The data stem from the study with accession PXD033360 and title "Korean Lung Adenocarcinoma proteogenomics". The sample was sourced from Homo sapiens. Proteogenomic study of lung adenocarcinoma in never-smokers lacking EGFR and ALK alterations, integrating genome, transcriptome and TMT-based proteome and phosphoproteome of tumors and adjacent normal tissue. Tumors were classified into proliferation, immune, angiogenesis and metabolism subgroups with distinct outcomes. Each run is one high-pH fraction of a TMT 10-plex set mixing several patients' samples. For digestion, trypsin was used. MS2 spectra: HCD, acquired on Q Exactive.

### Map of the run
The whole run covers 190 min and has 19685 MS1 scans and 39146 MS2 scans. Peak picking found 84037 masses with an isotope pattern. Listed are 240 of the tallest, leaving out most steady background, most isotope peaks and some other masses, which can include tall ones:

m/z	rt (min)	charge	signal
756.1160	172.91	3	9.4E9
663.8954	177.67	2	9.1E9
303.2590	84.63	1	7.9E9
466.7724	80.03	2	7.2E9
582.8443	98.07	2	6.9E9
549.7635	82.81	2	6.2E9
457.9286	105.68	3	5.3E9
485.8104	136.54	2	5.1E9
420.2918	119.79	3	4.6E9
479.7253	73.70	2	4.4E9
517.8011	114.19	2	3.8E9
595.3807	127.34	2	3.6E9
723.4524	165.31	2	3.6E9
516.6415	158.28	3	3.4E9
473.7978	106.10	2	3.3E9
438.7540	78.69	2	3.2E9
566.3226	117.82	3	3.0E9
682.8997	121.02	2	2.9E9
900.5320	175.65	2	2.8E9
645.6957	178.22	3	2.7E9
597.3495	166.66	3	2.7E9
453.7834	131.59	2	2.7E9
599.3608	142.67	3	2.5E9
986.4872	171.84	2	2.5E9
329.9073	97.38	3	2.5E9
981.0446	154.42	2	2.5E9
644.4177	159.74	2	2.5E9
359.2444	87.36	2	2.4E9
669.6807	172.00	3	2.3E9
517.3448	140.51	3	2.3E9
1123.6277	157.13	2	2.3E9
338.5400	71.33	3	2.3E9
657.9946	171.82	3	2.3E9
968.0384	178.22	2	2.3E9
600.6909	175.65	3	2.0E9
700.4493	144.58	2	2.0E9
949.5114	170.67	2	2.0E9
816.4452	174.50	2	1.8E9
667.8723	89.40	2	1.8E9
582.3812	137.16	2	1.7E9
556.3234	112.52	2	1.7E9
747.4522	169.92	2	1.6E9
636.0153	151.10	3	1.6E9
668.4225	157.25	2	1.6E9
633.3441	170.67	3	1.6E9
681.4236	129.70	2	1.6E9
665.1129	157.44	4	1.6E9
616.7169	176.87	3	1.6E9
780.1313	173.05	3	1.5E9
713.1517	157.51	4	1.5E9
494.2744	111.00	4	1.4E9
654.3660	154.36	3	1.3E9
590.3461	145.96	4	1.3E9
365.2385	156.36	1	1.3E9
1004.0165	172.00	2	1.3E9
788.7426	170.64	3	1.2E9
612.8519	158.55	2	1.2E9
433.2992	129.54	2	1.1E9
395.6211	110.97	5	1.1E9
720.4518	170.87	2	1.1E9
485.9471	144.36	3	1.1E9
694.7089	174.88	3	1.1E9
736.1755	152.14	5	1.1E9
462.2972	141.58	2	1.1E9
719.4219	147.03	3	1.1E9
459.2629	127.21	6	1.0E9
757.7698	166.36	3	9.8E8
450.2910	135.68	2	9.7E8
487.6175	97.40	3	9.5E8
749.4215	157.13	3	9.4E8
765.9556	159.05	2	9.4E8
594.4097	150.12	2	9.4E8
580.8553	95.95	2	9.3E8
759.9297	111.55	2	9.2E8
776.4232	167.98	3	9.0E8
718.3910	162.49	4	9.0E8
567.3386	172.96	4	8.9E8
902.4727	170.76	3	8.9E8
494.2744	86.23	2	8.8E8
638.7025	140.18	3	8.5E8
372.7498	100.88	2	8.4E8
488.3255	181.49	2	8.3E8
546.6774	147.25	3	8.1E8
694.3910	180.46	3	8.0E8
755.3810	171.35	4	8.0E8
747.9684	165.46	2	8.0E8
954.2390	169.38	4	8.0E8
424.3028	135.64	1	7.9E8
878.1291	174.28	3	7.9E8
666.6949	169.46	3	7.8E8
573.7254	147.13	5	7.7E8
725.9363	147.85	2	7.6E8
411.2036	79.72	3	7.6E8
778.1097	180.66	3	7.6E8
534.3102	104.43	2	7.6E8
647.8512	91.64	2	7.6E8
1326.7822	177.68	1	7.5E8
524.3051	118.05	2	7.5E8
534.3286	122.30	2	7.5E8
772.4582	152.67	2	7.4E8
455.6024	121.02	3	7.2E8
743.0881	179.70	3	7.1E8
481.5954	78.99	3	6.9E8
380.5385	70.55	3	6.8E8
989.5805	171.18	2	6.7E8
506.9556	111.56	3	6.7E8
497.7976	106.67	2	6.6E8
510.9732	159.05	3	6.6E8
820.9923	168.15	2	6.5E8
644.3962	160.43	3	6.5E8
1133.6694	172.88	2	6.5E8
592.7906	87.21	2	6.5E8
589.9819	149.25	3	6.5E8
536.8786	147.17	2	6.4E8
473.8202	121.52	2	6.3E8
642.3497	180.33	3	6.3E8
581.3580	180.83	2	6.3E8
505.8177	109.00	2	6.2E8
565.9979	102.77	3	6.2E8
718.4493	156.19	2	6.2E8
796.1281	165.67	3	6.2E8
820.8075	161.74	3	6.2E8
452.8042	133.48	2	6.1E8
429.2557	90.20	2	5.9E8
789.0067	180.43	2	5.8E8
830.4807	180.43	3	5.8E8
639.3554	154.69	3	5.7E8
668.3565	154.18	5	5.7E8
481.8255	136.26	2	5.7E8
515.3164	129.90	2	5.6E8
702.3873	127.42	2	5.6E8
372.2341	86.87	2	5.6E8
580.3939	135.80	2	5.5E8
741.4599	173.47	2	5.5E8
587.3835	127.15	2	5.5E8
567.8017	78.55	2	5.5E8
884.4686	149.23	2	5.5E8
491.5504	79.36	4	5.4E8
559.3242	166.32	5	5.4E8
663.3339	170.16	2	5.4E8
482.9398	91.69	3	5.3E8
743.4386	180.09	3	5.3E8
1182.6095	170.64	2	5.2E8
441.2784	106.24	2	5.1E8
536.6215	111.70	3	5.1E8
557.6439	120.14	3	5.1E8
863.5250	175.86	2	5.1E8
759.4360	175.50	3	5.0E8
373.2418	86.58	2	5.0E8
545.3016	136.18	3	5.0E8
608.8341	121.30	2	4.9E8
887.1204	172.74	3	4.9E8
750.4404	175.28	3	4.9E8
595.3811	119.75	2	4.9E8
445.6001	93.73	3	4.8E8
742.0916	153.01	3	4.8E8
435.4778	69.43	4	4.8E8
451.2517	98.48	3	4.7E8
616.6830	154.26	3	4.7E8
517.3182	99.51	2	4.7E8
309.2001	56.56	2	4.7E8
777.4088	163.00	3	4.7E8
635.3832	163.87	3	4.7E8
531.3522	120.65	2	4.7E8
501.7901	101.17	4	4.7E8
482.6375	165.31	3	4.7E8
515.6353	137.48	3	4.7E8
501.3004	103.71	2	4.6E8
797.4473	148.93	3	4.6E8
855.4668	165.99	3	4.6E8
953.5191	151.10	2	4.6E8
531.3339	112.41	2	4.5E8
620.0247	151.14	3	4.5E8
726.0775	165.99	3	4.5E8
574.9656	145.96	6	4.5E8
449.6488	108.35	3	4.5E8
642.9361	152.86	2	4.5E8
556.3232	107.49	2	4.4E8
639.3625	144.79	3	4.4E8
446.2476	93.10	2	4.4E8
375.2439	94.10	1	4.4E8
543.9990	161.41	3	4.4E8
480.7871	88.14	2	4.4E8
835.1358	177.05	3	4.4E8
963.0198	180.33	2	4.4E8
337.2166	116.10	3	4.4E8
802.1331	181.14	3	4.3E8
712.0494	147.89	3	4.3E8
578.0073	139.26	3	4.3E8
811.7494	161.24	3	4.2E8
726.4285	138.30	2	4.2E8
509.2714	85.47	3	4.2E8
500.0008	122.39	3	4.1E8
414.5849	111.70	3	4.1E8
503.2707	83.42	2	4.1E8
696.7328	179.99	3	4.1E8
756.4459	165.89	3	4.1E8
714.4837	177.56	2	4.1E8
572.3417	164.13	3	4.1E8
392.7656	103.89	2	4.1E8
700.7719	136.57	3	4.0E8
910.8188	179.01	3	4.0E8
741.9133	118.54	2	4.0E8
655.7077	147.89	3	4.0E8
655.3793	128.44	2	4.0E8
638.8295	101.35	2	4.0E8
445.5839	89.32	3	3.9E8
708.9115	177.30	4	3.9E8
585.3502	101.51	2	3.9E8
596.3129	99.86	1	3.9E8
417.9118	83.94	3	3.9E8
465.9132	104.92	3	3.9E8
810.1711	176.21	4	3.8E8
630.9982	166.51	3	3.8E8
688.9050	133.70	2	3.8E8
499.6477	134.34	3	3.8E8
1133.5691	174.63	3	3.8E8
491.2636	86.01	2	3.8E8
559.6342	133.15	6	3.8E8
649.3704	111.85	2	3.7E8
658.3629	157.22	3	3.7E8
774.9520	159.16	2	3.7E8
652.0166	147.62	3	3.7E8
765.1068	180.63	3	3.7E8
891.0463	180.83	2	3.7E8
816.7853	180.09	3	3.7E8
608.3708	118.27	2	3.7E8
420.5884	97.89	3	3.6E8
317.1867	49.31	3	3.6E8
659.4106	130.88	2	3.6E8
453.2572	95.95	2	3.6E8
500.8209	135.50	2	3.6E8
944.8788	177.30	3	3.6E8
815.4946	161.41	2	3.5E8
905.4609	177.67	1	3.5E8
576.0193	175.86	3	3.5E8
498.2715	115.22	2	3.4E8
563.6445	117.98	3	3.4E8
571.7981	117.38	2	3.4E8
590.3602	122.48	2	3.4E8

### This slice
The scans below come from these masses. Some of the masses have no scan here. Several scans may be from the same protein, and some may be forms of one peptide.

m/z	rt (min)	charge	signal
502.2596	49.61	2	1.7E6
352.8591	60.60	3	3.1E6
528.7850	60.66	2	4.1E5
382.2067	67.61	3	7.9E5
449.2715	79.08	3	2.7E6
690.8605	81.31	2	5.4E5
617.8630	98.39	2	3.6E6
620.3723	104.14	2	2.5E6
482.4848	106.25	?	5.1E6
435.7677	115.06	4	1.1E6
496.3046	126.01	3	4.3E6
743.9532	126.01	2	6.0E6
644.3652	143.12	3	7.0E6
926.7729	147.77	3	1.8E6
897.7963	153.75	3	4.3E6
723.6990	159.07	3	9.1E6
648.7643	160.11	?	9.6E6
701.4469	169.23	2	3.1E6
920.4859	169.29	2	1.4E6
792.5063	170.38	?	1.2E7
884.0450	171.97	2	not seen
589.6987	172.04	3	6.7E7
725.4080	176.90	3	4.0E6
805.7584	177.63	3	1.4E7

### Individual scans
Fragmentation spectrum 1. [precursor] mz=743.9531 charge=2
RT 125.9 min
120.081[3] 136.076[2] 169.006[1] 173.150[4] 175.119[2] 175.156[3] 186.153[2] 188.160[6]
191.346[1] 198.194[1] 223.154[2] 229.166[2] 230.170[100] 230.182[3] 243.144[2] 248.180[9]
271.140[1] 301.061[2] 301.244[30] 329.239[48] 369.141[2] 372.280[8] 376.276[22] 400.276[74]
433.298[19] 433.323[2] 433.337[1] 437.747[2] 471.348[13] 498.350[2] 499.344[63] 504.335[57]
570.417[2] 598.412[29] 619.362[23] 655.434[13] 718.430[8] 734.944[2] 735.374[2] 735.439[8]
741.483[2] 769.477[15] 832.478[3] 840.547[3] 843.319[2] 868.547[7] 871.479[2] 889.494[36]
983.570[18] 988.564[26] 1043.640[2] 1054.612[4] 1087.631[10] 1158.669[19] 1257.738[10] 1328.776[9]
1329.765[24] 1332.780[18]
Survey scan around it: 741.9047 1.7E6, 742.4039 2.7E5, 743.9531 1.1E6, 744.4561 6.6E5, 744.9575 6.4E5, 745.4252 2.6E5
Proposed peptides:
#1 [TMT6plex]-VAVVGNVDAGK[TMT6plex] - almost certain
Fragment assignments: 230.170 tag ion, 271.140 int. VGN, 301.244 a1, 329.239 b1, 372.280 a2, 376.276 y1, 400.276 b2, 433.298 y2, 471.348 a3, 499.344 b3, 504.335 y3, 570.417 a4, 598.412 b4, 619.362 y4, 655.434 b5, 718.430 y5, 734.944 precursor-H2O++, 735.439 precursor-NH3++, 741.483 a6, 769.477 b6, 832.478 y6, 840.547 a7, 868.547 b7, 871.479 y7-H2O, 889.494 y7, 983.570 b8, 988.564 y8, 1054.612 b9, 1087.631 y9, 1158.669 y10

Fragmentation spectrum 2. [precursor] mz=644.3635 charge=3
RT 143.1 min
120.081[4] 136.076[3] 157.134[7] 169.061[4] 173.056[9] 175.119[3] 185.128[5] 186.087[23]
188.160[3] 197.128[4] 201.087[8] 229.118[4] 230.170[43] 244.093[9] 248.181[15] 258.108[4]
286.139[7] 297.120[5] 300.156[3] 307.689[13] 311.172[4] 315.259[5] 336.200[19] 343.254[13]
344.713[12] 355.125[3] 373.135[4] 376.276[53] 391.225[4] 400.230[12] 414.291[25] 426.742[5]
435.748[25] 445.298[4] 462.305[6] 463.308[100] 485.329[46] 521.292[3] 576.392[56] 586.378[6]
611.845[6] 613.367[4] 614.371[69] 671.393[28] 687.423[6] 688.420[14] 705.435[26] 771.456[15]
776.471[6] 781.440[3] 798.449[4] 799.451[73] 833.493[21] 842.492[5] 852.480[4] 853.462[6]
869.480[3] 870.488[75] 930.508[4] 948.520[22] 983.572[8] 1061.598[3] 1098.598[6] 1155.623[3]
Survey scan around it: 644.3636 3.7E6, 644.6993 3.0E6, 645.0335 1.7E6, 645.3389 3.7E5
Proposed peptides:
#1 [TMT6plex]-LAAEGQAIDGAELSK[TMT6plex] - almost certain
Fragment assignments: 157.134 int. AI-CO, 173.056 int. DG, 185.128 int. AI, 186.087 int. GQ, 201.087 int. AE, 229.118 int. ID, 230.170 tag ion, 244.093 int. DGA, 258.108 int. AEG, 286.139 int. IDG, 300.156 int. AID, 315.259 a1, 343.254 b1, 373.135 int. DGAE, 376.276 y1, 414.291 b2, 445.298 y2-H2O, 463.308 y2, 485.329 b3, 576.392 y3, 586.378 a4, 614.371 b4, 671.393 b5, 687.423 y4-H2O, 705.435 y4, 771.456 a6, 776.471 y5, 781.440 b6-H2O, 799.451 b6, 833.493 y6, 842.492 a7, 852.480 b7-H2O, 853.462 b7-NH3, 870.488 b7, 930.508 y7-H2O, 948.520 y7, 983.572 b8, 1061.598 y8, 1098.598 b9, 1155.623 b10

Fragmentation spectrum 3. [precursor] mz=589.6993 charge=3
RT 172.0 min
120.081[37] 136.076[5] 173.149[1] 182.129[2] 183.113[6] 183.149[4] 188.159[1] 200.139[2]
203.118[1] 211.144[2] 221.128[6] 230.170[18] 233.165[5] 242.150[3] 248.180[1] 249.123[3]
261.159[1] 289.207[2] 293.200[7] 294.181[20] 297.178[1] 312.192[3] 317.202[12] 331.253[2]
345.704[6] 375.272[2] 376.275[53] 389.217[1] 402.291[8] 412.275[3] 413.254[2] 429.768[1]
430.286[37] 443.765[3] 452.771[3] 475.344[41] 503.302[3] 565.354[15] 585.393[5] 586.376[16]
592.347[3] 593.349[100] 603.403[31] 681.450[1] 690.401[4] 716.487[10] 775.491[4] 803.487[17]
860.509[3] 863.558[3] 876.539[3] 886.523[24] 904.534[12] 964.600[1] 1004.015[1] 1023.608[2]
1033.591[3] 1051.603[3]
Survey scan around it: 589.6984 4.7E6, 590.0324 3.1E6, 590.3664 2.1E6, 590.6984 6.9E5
Proposed peptides:
#1 [TMT6plex]-SLYPLTFIQVK[TMT6plex] - almost certain
Fragment assignments: 120.081 immonium F, 136.076 immonium Y, 183.149 int. PL-CO, 211.144 int. PL, 221.128 int. TF-CO, 230.170 tag ion, 233.165 int. FI-CO, 242.150 int. IQ, 249.123 int. TF, 261.159 int. FI, 289.207 a1, 294.181 int. PLT-H2O, 312.192 int. PLT, 317.202 b1, 376.275 y1, 389.217 int. FIQ, 402.291 a2, 412.275 b2-H2O, 430.286 b2, 475.344 y2, 565.354 a3, 585.393 y3-H2O, 586.376 y3-NH3, 593.349 b3, 603.403 y3, 690.401 b4, 716.487 y4, 775.491 a5, 803.487 b5, 863.558 y5, 876.539 a6, 886.523 b6-H2O, 904.534 b6, 964.600 y6, 1023.608 a7, 1033.591 b7-H2O, 1051.603 b7

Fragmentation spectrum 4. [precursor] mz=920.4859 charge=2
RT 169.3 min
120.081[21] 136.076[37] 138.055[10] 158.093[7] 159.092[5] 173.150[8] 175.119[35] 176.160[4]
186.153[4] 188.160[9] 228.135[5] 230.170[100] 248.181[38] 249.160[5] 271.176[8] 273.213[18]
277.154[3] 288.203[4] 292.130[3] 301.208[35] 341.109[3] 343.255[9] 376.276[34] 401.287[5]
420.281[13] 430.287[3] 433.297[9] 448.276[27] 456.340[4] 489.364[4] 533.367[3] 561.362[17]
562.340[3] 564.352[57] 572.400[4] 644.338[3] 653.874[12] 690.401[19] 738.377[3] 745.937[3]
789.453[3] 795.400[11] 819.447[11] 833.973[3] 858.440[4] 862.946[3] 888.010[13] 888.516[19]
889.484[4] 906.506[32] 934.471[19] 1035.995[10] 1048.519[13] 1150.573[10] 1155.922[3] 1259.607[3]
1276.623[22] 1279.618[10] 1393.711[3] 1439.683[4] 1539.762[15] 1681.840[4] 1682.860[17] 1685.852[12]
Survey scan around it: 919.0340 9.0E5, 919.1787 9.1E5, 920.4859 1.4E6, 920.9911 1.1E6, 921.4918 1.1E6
Proposed peptides:
#1 [TMT6plex]-AFLEEN[Deamidated]NLDYIIR - almost certain
Fragment assignments: 120.081 immonium F, 136.076 immonium Y, 158.093 y1-NH3, 175.119 y1, 228.135 int. NL, 230.170 tag ion, 249.160 int. YI-CO, 271.176 y2-NH3, 273.213 a1, 277.154 int. YI, 288.203 y2, 301.208 b1, 401.287 y3, 420.281 a2, 448.276 b2, 533.367 a3, 561.362 b3, 564.352 y4, 690.401 b4, 819.447 b5, 889.484 y7-NH3, 906.506 y7, 934.471 b6, 1048.519 b7, 1150.573 y9, 1259.607 b9-NH3, 1276.623 b9, 1279.618 y10, 1439.683 b10, 1539.762 y12

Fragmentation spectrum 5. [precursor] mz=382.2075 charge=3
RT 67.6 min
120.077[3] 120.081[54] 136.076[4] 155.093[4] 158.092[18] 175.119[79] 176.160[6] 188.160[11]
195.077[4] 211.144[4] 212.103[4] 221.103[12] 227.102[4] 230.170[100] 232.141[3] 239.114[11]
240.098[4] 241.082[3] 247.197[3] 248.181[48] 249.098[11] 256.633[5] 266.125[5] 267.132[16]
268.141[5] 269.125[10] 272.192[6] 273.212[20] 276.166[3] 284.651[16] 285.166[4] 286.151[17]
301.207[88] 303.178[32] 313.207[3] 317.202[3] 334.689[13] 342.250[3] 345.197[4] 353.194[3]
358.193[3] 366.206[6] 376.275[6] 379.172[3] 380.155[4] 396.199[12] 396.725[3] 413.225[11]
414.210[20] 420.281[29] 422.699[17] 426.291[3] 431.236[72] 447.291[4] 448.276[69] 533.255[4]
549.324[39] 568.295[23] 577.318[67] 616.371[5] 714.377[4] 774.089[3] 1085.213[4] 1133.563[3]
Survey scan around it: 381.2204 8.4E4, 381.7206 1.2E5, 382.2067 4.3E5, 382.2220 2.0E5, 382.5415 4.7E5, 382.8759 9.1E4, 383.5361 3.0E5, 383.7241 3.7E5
Proposed peptides:
#1 [TMT6plex]-AFEHQQR - almost certain
Fragment assignments: 120.081 immonium F, 158.092 y1-NH3, 175.119 y1, 230.170 tag ion, 266.125 int. HQ, 273.212 a1, 284.651 y4++, 285.166 y2-H2O, 286.151 y2-NH3, 301.207 b1, 303.178 y2, 413.225 y3-H2O, 414.210 y3-NH3, 420.281 a2, 431.236 y3, 448.276 b2, 549.324 a3, 568.295 y4, 577.318 b3, 714.377 b4

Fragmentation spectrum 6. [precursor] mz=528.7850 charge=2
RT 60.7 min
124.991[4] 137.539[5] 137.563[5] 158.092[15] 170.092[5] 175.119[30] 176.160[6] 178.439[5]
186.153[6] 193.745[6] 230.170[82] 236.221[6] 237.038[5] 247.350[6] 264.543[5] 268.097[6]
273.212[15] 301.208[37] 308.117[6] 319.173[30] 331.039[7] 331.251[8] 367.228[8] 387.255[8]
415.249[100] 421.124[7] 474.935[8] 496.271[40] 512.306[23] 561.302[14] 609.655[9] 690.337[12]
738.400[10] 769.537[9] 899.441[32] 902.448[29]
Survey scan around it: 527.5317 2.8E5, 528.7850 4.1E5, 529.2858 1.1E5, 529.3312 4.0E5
Proposed peptides:
#1 [TMT6plex]-HEIESGR - highly likely
Fragment assignments: 158.092 y1-NH3, 175.119 y1, 230.170 tag ion, 319.173 y3, 367.228 b1, 496.271 b2, 561.302 y5, 690.337 y6, 738.400 b4

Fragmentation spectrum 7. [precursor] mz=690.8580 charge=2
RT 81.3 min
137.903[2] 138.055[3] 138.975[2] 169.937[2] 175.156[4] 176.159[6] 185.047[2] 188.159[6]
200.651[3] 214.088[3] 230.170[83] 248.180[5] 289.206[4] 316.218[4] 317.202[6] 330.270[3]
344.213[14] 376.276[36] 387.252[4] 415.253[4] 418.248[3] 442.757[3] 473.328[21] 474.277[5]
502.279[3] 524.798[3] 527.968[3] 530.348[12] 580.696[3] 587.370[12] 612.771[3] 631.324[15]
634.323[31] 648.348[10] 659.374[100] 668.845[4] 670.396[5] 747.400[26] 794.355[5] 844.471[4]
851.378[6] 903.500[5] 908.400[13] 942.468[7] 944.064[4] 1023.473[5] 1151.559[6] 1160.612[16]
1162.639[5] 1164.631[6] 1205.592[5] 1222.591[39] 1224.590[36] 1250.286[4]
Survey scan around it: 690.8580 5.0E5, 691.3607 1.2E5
Proposed peptides:
#1 [TMT6plex]-STTDC[Carbamidomethyl]GGPK[TMT6plex] - highly likely
Fragment assignments: 230.170 tag ion, 289.206 a1, 317.202 b1, 376.276 y1, 418.248 b2, 473.328 y2, 530.348 y3, 587.370 y4, 634.323 b4, 747.400 y5, 794.355 b5, 851.378 b6, 908.400 b7

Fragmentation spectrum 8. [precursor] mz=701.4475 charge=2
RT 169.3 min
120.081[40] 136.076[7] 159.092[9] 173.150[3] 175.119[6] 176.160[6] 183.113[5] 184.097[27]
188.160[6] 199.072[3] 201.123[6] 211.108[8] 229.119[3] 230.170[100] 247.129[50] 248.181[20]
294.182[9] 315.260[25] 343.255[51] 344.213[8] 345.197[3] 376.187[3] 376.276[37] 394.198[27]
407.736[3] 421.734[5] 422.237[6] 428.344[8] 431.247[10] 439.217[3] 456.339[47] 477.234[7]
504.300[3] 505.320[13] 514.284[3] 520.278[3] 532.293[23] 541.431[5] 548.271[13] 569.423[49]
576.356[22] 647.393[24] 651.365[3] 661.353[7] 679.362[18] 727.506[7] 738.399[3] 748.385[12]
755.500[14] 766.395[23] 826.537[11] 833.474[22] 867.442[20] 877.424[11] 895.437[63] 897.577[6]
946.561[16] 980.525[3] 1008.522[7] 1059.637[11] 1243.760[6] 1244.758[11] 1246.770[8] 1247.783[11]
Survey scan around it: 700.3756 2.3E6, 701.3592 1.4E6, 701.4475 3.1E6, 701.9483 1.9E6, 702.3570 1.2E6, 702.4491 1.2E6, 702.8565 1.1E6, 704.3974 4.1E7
Proposed peptides:
#1 [TMT6plex]-LLLWAAEK[TMT6plex] - almost certain
Fragment assignments: 159.092 immonium W, 230.170 tag ion, 315.260 a1, 343.255 b1, 376.276 y1, 428.344 a2, 456.339 b2, 505.320 y2, 541.431 a3, 569.423 b3, 576.356 y3, 647.393 y4, 727.506 a4, 755.500 b4, 826.537 b5, 833.474 y5, 897.577 b6, 946.561 y6, 1059.637 y7

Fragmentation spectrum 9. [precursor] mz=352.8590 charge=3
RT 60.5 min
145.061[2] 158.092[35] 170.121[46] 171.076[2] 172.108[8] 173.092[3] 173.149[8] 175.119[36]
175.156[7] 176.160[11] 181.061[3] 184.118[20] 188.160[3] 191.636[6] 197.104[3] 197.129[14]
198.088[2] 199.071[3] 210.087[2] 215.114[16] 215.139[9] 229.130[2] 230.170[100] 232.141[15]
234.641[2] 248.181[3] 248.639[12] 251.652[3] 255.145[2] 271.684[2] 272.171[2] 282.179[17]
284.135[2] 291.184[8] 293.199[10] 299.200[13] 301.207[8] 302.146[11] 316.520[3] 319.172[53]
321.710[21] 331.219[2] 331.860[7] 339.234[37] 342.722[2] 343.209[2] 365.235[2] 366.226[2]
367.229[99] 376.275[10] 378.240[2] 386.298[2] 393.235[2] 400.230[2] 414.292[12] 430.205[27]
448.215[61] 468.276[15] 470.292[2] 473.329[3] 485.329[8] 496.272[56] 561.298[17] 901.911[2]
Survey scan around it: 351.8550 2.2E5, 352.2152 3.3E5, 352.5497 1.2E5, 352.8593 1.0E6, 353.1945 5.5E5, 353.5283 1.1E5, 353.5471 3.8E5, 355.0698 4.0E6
The same neutral mass as scan 6, in a different charge state and at about the same time. Recurring here: scan 6's b1, b2, y1, y3 and y5.
Proposed peptides:
#1 [TMT6plex]-HEIESGR - almost certain
Fragment assignments: 145.061 int. SG, 158.092 y1-NH3, 175.119 y1, 184.118 b1++, 215.114 y2-NH3, 230.170 tag ion, 232.141 y2, 248.639 b2++, 302.146 y3-NH3, 319.172 y3, 339.234 a1, 367.229 b1, 430.205 y4-H2O, 448.215 y4, 468.276 a2, 496.272 b2, 561.298 y5

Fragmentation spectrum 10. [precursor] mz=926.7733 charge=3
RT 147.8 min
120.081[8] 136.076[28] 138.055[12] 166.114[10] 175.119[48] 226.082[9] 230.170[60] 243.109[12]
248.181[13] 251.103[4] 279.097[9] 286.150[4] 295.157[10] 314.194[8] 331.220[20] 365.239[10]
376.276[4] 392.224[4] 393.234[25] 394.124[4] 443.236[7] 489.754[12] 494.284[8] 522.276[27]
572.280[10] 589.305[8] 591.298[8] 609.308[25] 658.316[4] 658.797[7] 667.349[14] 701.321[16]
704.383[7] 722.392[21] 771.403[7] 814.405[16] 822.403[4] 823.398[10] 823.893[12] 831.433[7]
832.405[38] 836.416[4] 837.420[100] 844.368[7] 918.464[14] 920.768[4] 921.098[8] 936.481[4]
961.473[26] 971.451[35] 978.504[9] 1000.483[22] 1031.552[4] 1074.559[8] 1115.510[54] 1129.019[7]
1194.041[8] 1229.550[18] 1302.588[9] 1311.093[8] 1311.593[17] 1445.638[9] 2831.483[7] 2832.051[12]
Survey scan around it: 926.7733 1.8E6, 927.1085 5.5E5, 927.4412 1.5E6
Proposed peptides:
#1 [TMT6plex]-YESLDYDNSENQLFLEEERR - almost certain
Fragment assignments: 120.081 immonium F, 136.076 immonium Y, 166.114 y2++, 175.119 y1, 230.170 tag ion, 243.109 int. NQ, 251.103 int. DY-CO, 279.097 int. DY, 286.150 y4-H2O++, 295.157 y4++, 314.194 y2-NH3, 331.220 y2, 365.239 a1, 393.234 b1, 394.124 int. DYD, 443.236 y3-NH3, 489.754 y7++, 494.284 a2, 522.276 b2, 572.280 y4-NH3, 589.305 y4, 591.298 b3-H2O, 609.308 b3, 667.349 y10++, 701.321 y5-NH3, 704.383 b4-H2O, 722.392 b4, 814.405 y6-NH3, 823.398 y13-H2O++, 823.893 y13-NH3++, 831.433 y6, 832.405 y13++, 837.420 b5, 920.768 precursor-H2O+++, 921.098 precursor-NH3+++, 961.473 y7-NH3, 971.451 y15++, 978.504 y7, 1000.483 b6, 1074.559 y8-NH3, 1115.510 b7, 1129.019 y18++, 1229.550 b8, 1445.638 b10

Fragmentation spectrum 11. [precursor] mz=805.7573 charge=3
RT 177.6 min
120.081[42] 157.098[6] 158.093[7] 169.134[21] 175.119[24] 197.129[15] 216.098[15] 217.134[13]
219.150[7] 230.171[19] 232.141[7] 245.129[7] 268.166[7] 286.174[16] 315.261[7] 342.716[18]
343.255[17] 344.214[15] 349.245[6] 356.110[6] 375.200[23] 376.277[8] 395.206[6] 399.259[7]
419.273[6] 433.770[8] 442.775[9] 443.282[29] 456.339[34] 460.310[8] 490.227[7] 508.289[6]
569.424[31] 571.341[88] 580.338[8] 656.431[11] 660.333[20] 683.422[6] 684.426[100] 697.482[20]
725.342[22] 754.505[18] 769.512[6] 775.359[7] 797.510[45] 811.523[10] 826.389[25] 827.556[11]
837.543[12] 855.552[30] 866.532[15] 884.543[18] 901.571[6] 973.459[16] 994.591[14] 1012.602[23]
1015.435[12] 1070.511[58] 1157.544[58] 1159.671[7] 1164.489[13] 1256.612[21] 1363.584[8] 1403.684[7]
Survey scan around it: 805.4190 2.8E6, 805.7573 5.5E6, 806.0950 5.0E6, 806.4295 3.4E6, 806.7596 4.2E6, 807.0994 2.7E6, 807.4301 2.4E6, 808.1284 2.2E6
Proposed peptides:
#1 [TMT6plex]-NVQLLSQFVSPFTGC[Carbamidomethyl]IYGR - almost certain
Fragment assignments: 120.081 immonium F, 158.093 y1-NH3, 175.119 y1, 216.098 int. SQ, 217.134 int. PF-CO, 230.171 tag ion, 232.141 y2, 245.129 int. PF, 344.214 b1, 395.206 y3, 443.282 b2, 508.289 y4, 571.341 b3, 656.431 a4, 684.426 b4, 725.342 y6, 769.512 a5, 797.510 b5, 826.389 y7, 866.532 b6-H2O, 884.543 b6, 973.459 y8, 994.591 b7-H2O, 1012.602 b7, 1070.511 y9, 1157.544 y10, 1159.671 b8, 1256.612 y11, 1403.684 y12

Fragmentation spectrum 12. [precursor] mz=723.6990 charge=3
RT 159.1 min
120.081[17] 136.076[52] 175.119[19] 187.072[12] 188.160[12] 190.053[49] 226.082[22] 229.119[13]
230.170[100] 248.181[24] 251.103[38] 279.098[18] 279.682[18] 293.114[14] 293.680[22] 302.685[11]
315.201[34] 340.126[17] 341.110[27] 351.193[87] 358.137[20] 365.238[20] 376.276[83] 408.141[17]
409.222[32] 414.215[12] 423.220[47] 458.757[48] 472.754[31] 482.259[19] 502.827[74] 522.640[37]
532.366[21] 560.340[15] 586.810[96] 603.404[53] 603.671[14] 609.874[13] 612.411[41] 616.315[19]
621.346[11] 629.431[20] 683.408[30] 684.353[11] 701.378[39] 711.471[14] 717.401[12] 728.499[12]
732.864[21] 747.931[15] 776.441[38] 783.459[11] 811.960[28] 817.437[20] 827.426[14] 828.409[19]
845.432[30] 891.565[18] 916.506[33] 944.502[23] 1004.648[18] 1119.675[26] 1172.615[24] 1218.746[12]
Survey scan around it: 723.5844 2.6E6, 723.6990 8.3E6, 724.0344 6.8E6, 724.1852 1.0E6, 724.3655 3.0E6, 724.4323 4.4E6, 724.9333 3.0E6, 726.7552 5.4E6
Proposed peptides:
#1 [Acetyl]-M[Oxidation]QNDAGEFVDLYVPRK[TMT6plex] - almost certain
Fragment assignments: 120.081 immonium F, 136.076 immonium Y, 190.053 b1, 230.170 tag ion, 358.137 int. QND, 376.276 y1, 502.827 y6++, 560.340 y7++, 609.874 y8++, 629.431 y3, 683.408 y9++, 711.471 y4-NH3, 728.499 y4, 747.931 y10++, 776.441 y11++, 811.960 y12++, 891.565 y5, 1004.648 y6, 1119.675 y7, 1218.746 y8

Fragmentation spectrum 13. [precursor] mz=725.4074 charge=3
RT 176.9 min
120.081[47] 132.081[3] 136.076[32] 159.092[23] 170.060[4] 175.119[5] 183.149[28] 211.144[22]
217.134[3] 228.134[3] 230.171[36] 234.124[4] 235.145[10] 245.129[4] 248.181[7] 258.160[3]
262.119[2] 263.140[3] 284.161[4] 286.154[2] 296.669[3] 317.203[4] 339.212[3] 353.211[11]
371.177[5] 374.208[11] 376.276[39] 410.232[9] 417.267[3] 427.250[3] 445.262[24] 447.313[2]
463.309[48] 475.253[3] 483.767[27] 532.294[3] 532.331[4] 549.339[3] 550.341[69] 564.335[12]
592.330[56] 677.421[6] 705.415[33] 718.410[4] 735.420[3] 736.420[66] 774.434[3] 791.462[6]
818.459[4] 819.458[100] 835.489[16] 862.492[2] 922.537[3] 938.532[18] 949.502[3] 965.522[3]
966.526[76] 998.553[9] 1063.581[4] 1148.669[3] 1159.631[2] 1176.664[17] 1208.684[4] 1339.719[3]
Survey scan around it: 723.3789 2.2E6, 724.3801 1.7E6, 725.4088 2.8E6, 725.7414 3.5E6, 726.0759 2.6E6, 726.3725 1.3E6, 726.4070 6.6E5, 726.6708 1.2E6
Proposed peptides: no confident match

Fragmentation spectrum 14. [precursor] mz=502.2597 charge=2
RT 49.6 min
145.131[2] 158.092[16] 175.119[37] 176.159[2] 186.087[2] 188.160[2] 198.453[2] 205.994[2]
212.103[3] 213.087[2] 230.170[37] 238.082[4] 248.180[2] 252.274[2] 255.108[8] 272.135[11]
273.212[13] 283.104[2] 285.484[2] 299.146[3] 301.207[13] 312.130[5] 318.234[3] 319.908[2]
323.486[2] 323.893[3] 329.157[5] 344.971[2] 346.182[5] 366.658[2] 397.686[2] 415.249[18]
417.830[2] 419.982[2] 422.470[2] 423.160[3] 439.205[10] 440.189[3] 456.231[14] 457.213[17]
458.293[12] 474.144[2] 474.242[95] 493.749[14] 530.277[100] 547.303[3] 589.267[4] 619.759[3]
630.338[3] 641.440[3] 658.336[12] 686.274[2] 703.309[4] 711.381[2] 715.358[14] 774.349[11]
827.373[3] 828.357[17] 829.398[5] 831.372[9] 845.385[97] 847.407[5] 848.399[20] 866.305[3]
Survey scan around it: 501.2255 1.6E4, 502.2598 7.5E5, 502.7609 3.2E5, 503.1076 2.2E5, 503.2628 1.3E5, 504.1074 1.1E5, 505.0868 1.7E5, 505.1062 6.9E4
Proposed peptides:
#1 [TMT6plex]-ANDQGNR - almost certain
Fragment assignments: 158.092 y1-NH3, 175.119 y1, 186.087 int. QG, 230.170 tag ion, 272.135 y2-NH3, 273.212 a1, 301.207 b1, 329.157 y3-NH3, 346.182 y3, 415.249 b2, 456.231 y4-H2O, 457.213 y4-NH3, 474.242 y4, 493.749 precursor-NH3++, 530.277 b3, 589.267 y5, 630.338 a4, 658.336 b4, 703.309 y6, 715.358 b5, 829.398 b6

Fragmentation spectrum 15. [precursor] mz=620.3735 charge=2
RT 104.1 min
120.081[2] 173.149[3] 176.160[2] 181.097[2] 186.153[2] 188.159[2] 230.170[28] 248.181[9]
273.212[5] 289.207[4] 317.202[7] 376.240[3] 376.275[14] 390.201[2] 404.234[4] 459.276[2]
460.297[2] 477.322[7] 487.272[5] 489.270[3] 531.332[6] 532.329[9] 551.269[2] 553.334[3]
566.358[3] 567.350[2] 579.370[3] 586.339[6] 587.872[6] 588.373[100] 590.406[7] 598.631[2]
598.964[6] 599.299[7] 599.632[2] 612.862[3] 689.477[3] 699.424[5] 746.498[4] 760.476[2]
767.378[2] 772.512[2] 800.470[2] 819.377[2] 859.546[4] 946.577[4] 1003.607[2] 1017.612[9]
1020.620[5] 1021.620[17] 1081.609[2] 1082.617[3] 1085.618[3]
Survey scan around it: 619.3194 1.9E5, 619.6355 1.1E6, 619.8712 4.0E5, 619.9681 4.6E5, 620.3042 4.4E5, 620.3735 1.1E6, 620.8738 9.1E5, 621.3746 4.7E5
Proposed peptides:
#1 [TMT6plex]-SSM[Oxidation]VLTK[TMT6plex] - almost certain
Fragment assignments: 230.170 tag ion, 289.207 a1, 317.202 b1, 376.240 a2, 376.275 y1, 404.234 b2, 460.297 y2-NH3, 477.322 y2, 487.272 b3-CH4SO, 551.269 b3, 586.339 b4-CH4SO, 588.373 precursor-CH4SO++, 590.406 y3, 689.477 y4, 699.424 b5-CH4SO, 772.512 y5-CH4SO, 800.470 b6-CH4SO, 859.546 y6-CH4SO

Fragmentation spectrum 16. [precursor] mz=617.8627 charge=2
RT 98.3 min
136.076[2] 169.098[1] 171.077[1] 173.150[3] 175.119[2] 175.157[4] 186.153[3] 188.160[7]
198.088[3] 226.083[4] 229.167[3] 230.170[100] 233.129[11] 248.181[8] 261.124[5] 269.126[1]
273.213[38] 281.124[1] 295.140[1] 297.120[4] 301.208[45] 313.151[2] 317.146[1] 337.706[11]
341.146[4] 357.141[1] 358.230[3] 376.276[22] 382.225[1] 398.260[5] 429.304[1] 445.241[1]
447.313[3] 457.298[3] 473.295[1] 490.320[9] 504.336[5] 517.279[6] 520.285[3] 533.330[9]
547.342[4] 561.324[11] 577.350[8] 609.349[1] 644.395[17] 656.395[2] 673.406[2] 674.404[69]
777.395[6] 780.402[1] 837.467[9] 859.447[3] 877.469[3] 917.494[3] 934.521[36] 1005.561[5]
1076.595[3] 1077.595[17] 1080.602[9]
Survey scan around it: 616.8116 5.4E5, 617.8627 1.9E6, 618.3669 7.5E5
Proposed peptides:
#1 [TMT6plex]-APYPSNK[TMT6plex] - almost certain
Fragment assignments: 136.076 immonium Y, 230.170 tag ion, 233.129 int. PY-CO, 261.124 int. PY, 273.213 a1, 301.208 b1, 337.706 y4++, 376.276 y1, 398.260 b2, 473.295 y2-NH3, 490.320 y2, 533.330 a3, 561.324 b3, 577.350 y3, 609.349 precursor-NH3++, 656.395 y4-H2O, 674.404 y4, 837.467 y5, 859.447 b6, 917.494 y6-NH3, 934.521 y6

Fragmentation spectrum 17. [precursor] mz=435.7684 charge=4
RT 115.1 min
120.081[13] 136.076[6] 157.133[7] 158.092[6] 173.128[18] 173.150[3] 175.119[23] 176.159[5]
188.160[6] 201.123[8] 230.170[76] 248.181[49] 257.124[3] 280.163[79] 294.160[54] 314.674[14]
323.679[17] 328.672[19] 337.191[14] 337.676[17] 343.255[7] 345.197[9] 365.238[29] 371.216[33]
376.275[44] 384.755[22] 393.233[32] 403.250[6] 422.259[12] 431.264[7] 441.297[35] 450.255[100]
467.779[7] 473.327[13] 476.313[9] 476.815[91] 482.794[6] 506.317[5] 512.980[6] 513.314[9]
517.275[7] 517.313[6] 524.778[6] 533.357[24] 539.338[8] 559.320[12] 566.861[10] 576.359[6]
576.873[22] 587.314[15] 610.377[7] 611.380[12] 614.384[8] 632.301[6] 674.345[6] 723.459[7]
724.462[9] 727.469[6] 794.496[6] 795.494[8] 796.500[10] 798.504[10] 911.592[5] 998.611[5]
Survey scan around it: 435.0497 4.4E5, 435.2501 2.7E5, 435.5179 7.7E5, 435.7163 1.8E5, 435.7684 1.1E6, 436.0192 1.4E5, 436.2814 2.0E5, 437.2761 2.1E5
Proposed peptides: unknown

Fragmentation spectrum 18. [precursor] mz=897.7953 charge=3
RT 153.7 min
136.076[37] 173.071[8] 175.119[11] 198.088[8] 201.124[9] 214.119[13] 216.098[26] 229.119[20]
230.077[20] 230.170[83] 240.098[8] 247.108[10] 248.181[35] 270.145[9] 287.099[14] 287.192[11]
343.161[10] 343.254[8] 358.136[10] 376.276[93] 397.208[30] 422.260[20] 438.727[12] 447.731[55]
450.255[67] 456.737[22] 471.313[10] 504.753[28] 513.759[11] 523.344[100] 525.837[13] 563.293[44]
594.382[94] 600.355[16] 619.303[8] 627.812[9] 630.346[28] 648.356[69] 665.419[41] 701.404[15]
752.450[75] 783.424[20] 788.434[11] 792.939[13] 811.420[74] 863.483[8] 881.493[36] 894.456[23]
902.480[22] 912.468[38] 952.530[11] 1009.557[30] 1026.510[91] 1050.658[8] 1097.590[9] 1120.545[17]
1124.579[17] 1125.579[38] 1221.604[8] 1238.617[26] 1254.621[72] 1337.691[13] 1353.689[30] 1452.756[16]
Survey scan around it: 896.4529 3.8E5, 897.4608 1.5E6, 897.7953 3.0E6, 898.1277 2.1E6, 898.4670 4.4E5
Proposed peptides:
#1 [TMT6plex]-GYPTYTNVEVVNDGAESAAFK[TMT6plex] via the M+1 peak - almost certain
Fragment assignments: 136.076 immonium Y, 198.088 int. TN-H2O, 201.124 int. VE-CO, 214.119 int. NV, 216.098 int. TN, 229.119 int. VE, 230.077 int. ND, 230.170 tag ion, 287.099 int. NDG, 287.192 b1, 343.161 int. NVE, 358.136 int. NDGA, 376.276 y1, 422.260 a2, 450.255 b2, 523.344 y2, 594.382 y3, 630.346 b4-H2O, 648.356 b4, 665.419 y4, 752.450 y5, 783.424 a5, 811.420 b5, 863.483 y6-H2O, 881.493 y6, 894.456 b6-H2O, 912.468 b6, 952.530 y7, 1009.557 y8, 1026.510 b7, 1097.590 a8, 1124.579 y9, 1125.579 b8, 1221.604 y10-NH3, 1238.617 y10, 1254.621 b9, 1337.691 y11, 1353.689 b10, 1452.756 b11

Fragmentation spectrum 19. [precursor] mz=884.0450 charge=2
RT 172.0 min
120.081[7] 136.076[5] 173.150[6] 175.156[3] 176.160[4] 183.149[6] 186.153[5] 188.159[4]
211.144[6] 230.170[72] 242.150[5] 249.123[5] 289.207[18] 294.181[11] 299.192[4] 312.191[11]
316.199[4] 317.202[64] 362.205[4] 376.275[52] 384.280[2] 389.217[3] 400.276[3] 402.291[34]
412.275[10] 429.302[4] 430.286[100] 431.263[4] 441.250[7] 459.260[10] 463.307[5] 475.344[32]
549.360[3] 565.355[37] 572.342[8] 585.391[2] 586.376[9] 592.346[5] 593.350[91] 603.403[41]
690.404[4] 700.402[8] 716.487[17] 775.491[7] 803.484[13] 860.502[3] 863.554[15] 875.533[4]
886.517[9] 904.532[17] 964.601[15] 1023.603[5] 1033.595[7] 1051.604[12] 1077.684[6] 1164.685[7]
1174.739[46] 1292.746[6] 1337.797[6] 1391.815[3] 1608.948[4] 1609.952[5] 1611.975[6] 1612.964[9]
Same neutral mass as scan 3, at another charge and at about the same time. The peaks in common include that scan's b6, b7, y1, y2, y3, y4, y5 and y6.
Proposed peptides:
#1 [TMT6plex]-SLYPLTFIQVK[TMT6plex] - almost certain
Fragment assignments: 120.081 immonium F, 136.076 immonium Y, 183.149 int. PL-CO, 211.144 int. PL, 230.170 tag ion, 242.150 int. IQ, 249.123 int. TF, 289.207 a1, 294.181 int. PLT-H2O, 312.191 int. PLT, 317.202 b1, 362.205 int. LTF, 376.275 y1, 389.217 int. FIQ, 402.291 a2, 412.275 b2-H2O, 430.286 b2, 459.260 int. PLTF, 475.344 y2, 565.355 a3, 572.342 int. PLTFI, 585.391 y3-H2O, 586.376 y3-NH3, 593.350 b3, 603.403 y3, 690.404 b4, 700.402 int. PLTFIQ, 716.487 y4, 775.491 a5, 803.484 b5, 863.554 y5, 875.533 precursor-NH3++, 886.517 b6-H2O, 904.532 b6, 964.601 y6, 1023.603 a7, 1033.595 b7-H2O, 1051.604 b7, 1077.684 y7, 1164.685 b8, 1174.739 y8, 1292.746 b9, 1337.797 y9, 1391.815 b10

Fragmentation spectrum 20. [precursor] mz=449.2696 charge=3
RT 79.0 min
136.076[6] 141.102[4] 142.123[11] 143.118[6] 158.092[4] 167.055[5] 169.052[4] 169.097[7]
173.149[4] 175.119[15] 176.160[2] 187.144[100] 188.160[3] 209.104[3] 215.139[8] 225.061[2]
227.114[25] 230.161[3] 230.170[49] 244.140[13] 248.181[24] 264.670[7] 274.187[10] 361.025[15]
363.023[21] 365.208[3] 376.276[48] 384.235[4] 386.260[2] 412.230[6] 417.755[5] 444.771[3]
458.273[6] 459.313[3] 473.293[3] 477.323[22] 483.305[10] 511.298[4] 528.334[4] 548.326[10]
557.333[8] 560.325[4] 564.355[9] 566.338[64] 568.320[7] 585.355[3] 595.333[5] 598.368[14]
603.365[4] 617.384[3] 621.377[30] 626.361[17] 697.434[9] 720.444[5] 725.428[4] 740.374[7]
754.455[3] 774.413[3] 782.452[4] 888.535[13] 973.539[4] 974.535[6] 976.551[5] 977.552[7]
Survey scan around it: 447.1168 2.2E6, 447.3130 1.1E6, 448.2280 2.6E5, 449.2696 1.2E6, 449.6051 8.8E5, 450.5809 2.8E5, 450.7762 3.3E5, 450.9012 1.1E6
Proposed peptides:
#1 TISRPAVGSTK[TMT6plex] - almost certain
Fragment assignments: 141.102 int. PA-CO, 169.097 int. PA, 187.144 a2, 215.139 b2, 230.161 y2-H2O++, 230.170 tag ion, 244.140 int. SR, 376.276 y1, 412.230 int. SRPA, 444.771 y7++, 458.273 b4, 459.313 y2-H2O, 477.323 y2, 557.333 y9-H2O++, 564.355 y3, 566.338 y9++, 598.368 a6, 603.365 y4-H2O, 621.377 y4, 626.361 b6, 697.434 a7, 720.444 y5, 725.428 b7, 754.455 a8, 782.452 b8, 888.535 y7

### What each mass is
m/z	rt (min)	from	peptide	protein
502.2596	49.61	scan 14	[TMT6plex]-ANDQGNR	HSPA8 (or a close relative)
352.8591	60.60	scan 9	[TMT6plex]-HEIESGR	GTPBP1
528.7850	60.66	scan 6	[TMT6plex]-HEIESGR	GTPBP1
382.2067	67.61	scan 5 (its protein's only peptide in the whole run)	[TMT6plex]-AFEHQQR	ABCC2 (rests on one peptide)
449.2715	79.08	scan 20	TISRPAVGSTK[TMT6plex]	VAV1
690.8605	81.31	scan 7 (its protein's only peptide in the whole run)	[TMT6plex]-STTDC[Carbamidomethyl]GGPK[TMT6plex]	CGB1 (or a close relative) (rests on one peptide)
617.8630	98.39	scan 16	[TMT6plex]-APYPSNK[TMT6plex]	VILL
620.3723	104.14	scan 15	[TMT6plex]-SSM[Oxidation]VLTK[TMT6plex]	HSPA8 (or a close relative)
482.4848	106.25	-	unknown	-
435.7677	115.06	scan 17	unknown	-
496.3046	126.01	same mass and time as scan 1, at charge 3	[TMT6plex]-VAVVGNVDAGK[TMT6plex]	GTPBP1
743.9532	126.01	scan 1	[TMT6plex]-VAVVGNVDAGK[TMT6plex]	GTPBP1
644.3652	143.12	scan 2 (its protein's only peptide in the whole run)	[TMT6plex]-LAAEGQAIDGAELSK[TMT6plex]	WDR37 (rests on one peptide)
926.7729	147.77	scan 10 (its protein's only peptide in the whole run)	[TMT6plex]-YESLDYDNSENQLFLEEERR	CLCN7 (rests on one peptide)
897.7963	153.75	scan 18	[TMT6plex]-GYPTYTNVEVVNDGAESAAFK[TMT6plex] via the M+1 peak	VILL
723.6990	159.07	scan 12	[Acetyl]-M[Oxidation]QNDAGEFVDLYVPRK[TMT6plex]	RPS21
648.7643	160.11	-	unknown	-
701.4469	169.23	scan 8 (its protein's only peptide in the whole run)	[TMT6plex]-LLLWAAEK[TMT6plex]	ANKRD49 (rests on one peptide)
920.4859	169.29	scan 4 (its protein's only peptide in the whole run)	[TMT6plex]-AFLEEN[Deamidated]NLDYIIR	PPP5C (rests on one peptide)
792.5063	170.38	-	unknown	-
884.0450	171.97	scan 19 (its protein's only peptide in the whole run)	[TMT6plex]-SLYPLTFIQVK[TMT6plex]	GLB1 (rests on one peptide)
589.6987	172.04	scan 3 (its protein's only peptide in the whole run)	[TMT6plex]-SLYPLTFIQVK[TMT6plex]	GLB1 (rests on one peptide)
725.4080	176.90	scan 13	unknown	-
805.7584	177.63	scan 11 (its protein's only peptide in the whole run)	[TMT6plex]-NVQLLSQFVSPFTGC[Carbamidomethyl]IYGR	MRPS18C (rests on one peptide)

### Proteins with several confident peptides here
- Scans 1, 6 and 9: 2 peptides of GTP-binding protein 1 (GTPBP1, O00178). These scans cover residues 163-173 and 201-207 of its 669 residues.
- Scans 14 and 15: 2 peptides of Heat shock cognate 71 kDa protein (HSPA8, P11142). These scans cover residues 30-36 and 120-126 of its 646 residues. Each could also come from a close relative.
- Scans 16 and 18: 2 peptides of Villin-like protein (VILL, O15195). These scans cover residues 321-341 and 595-601 of its 856 residues.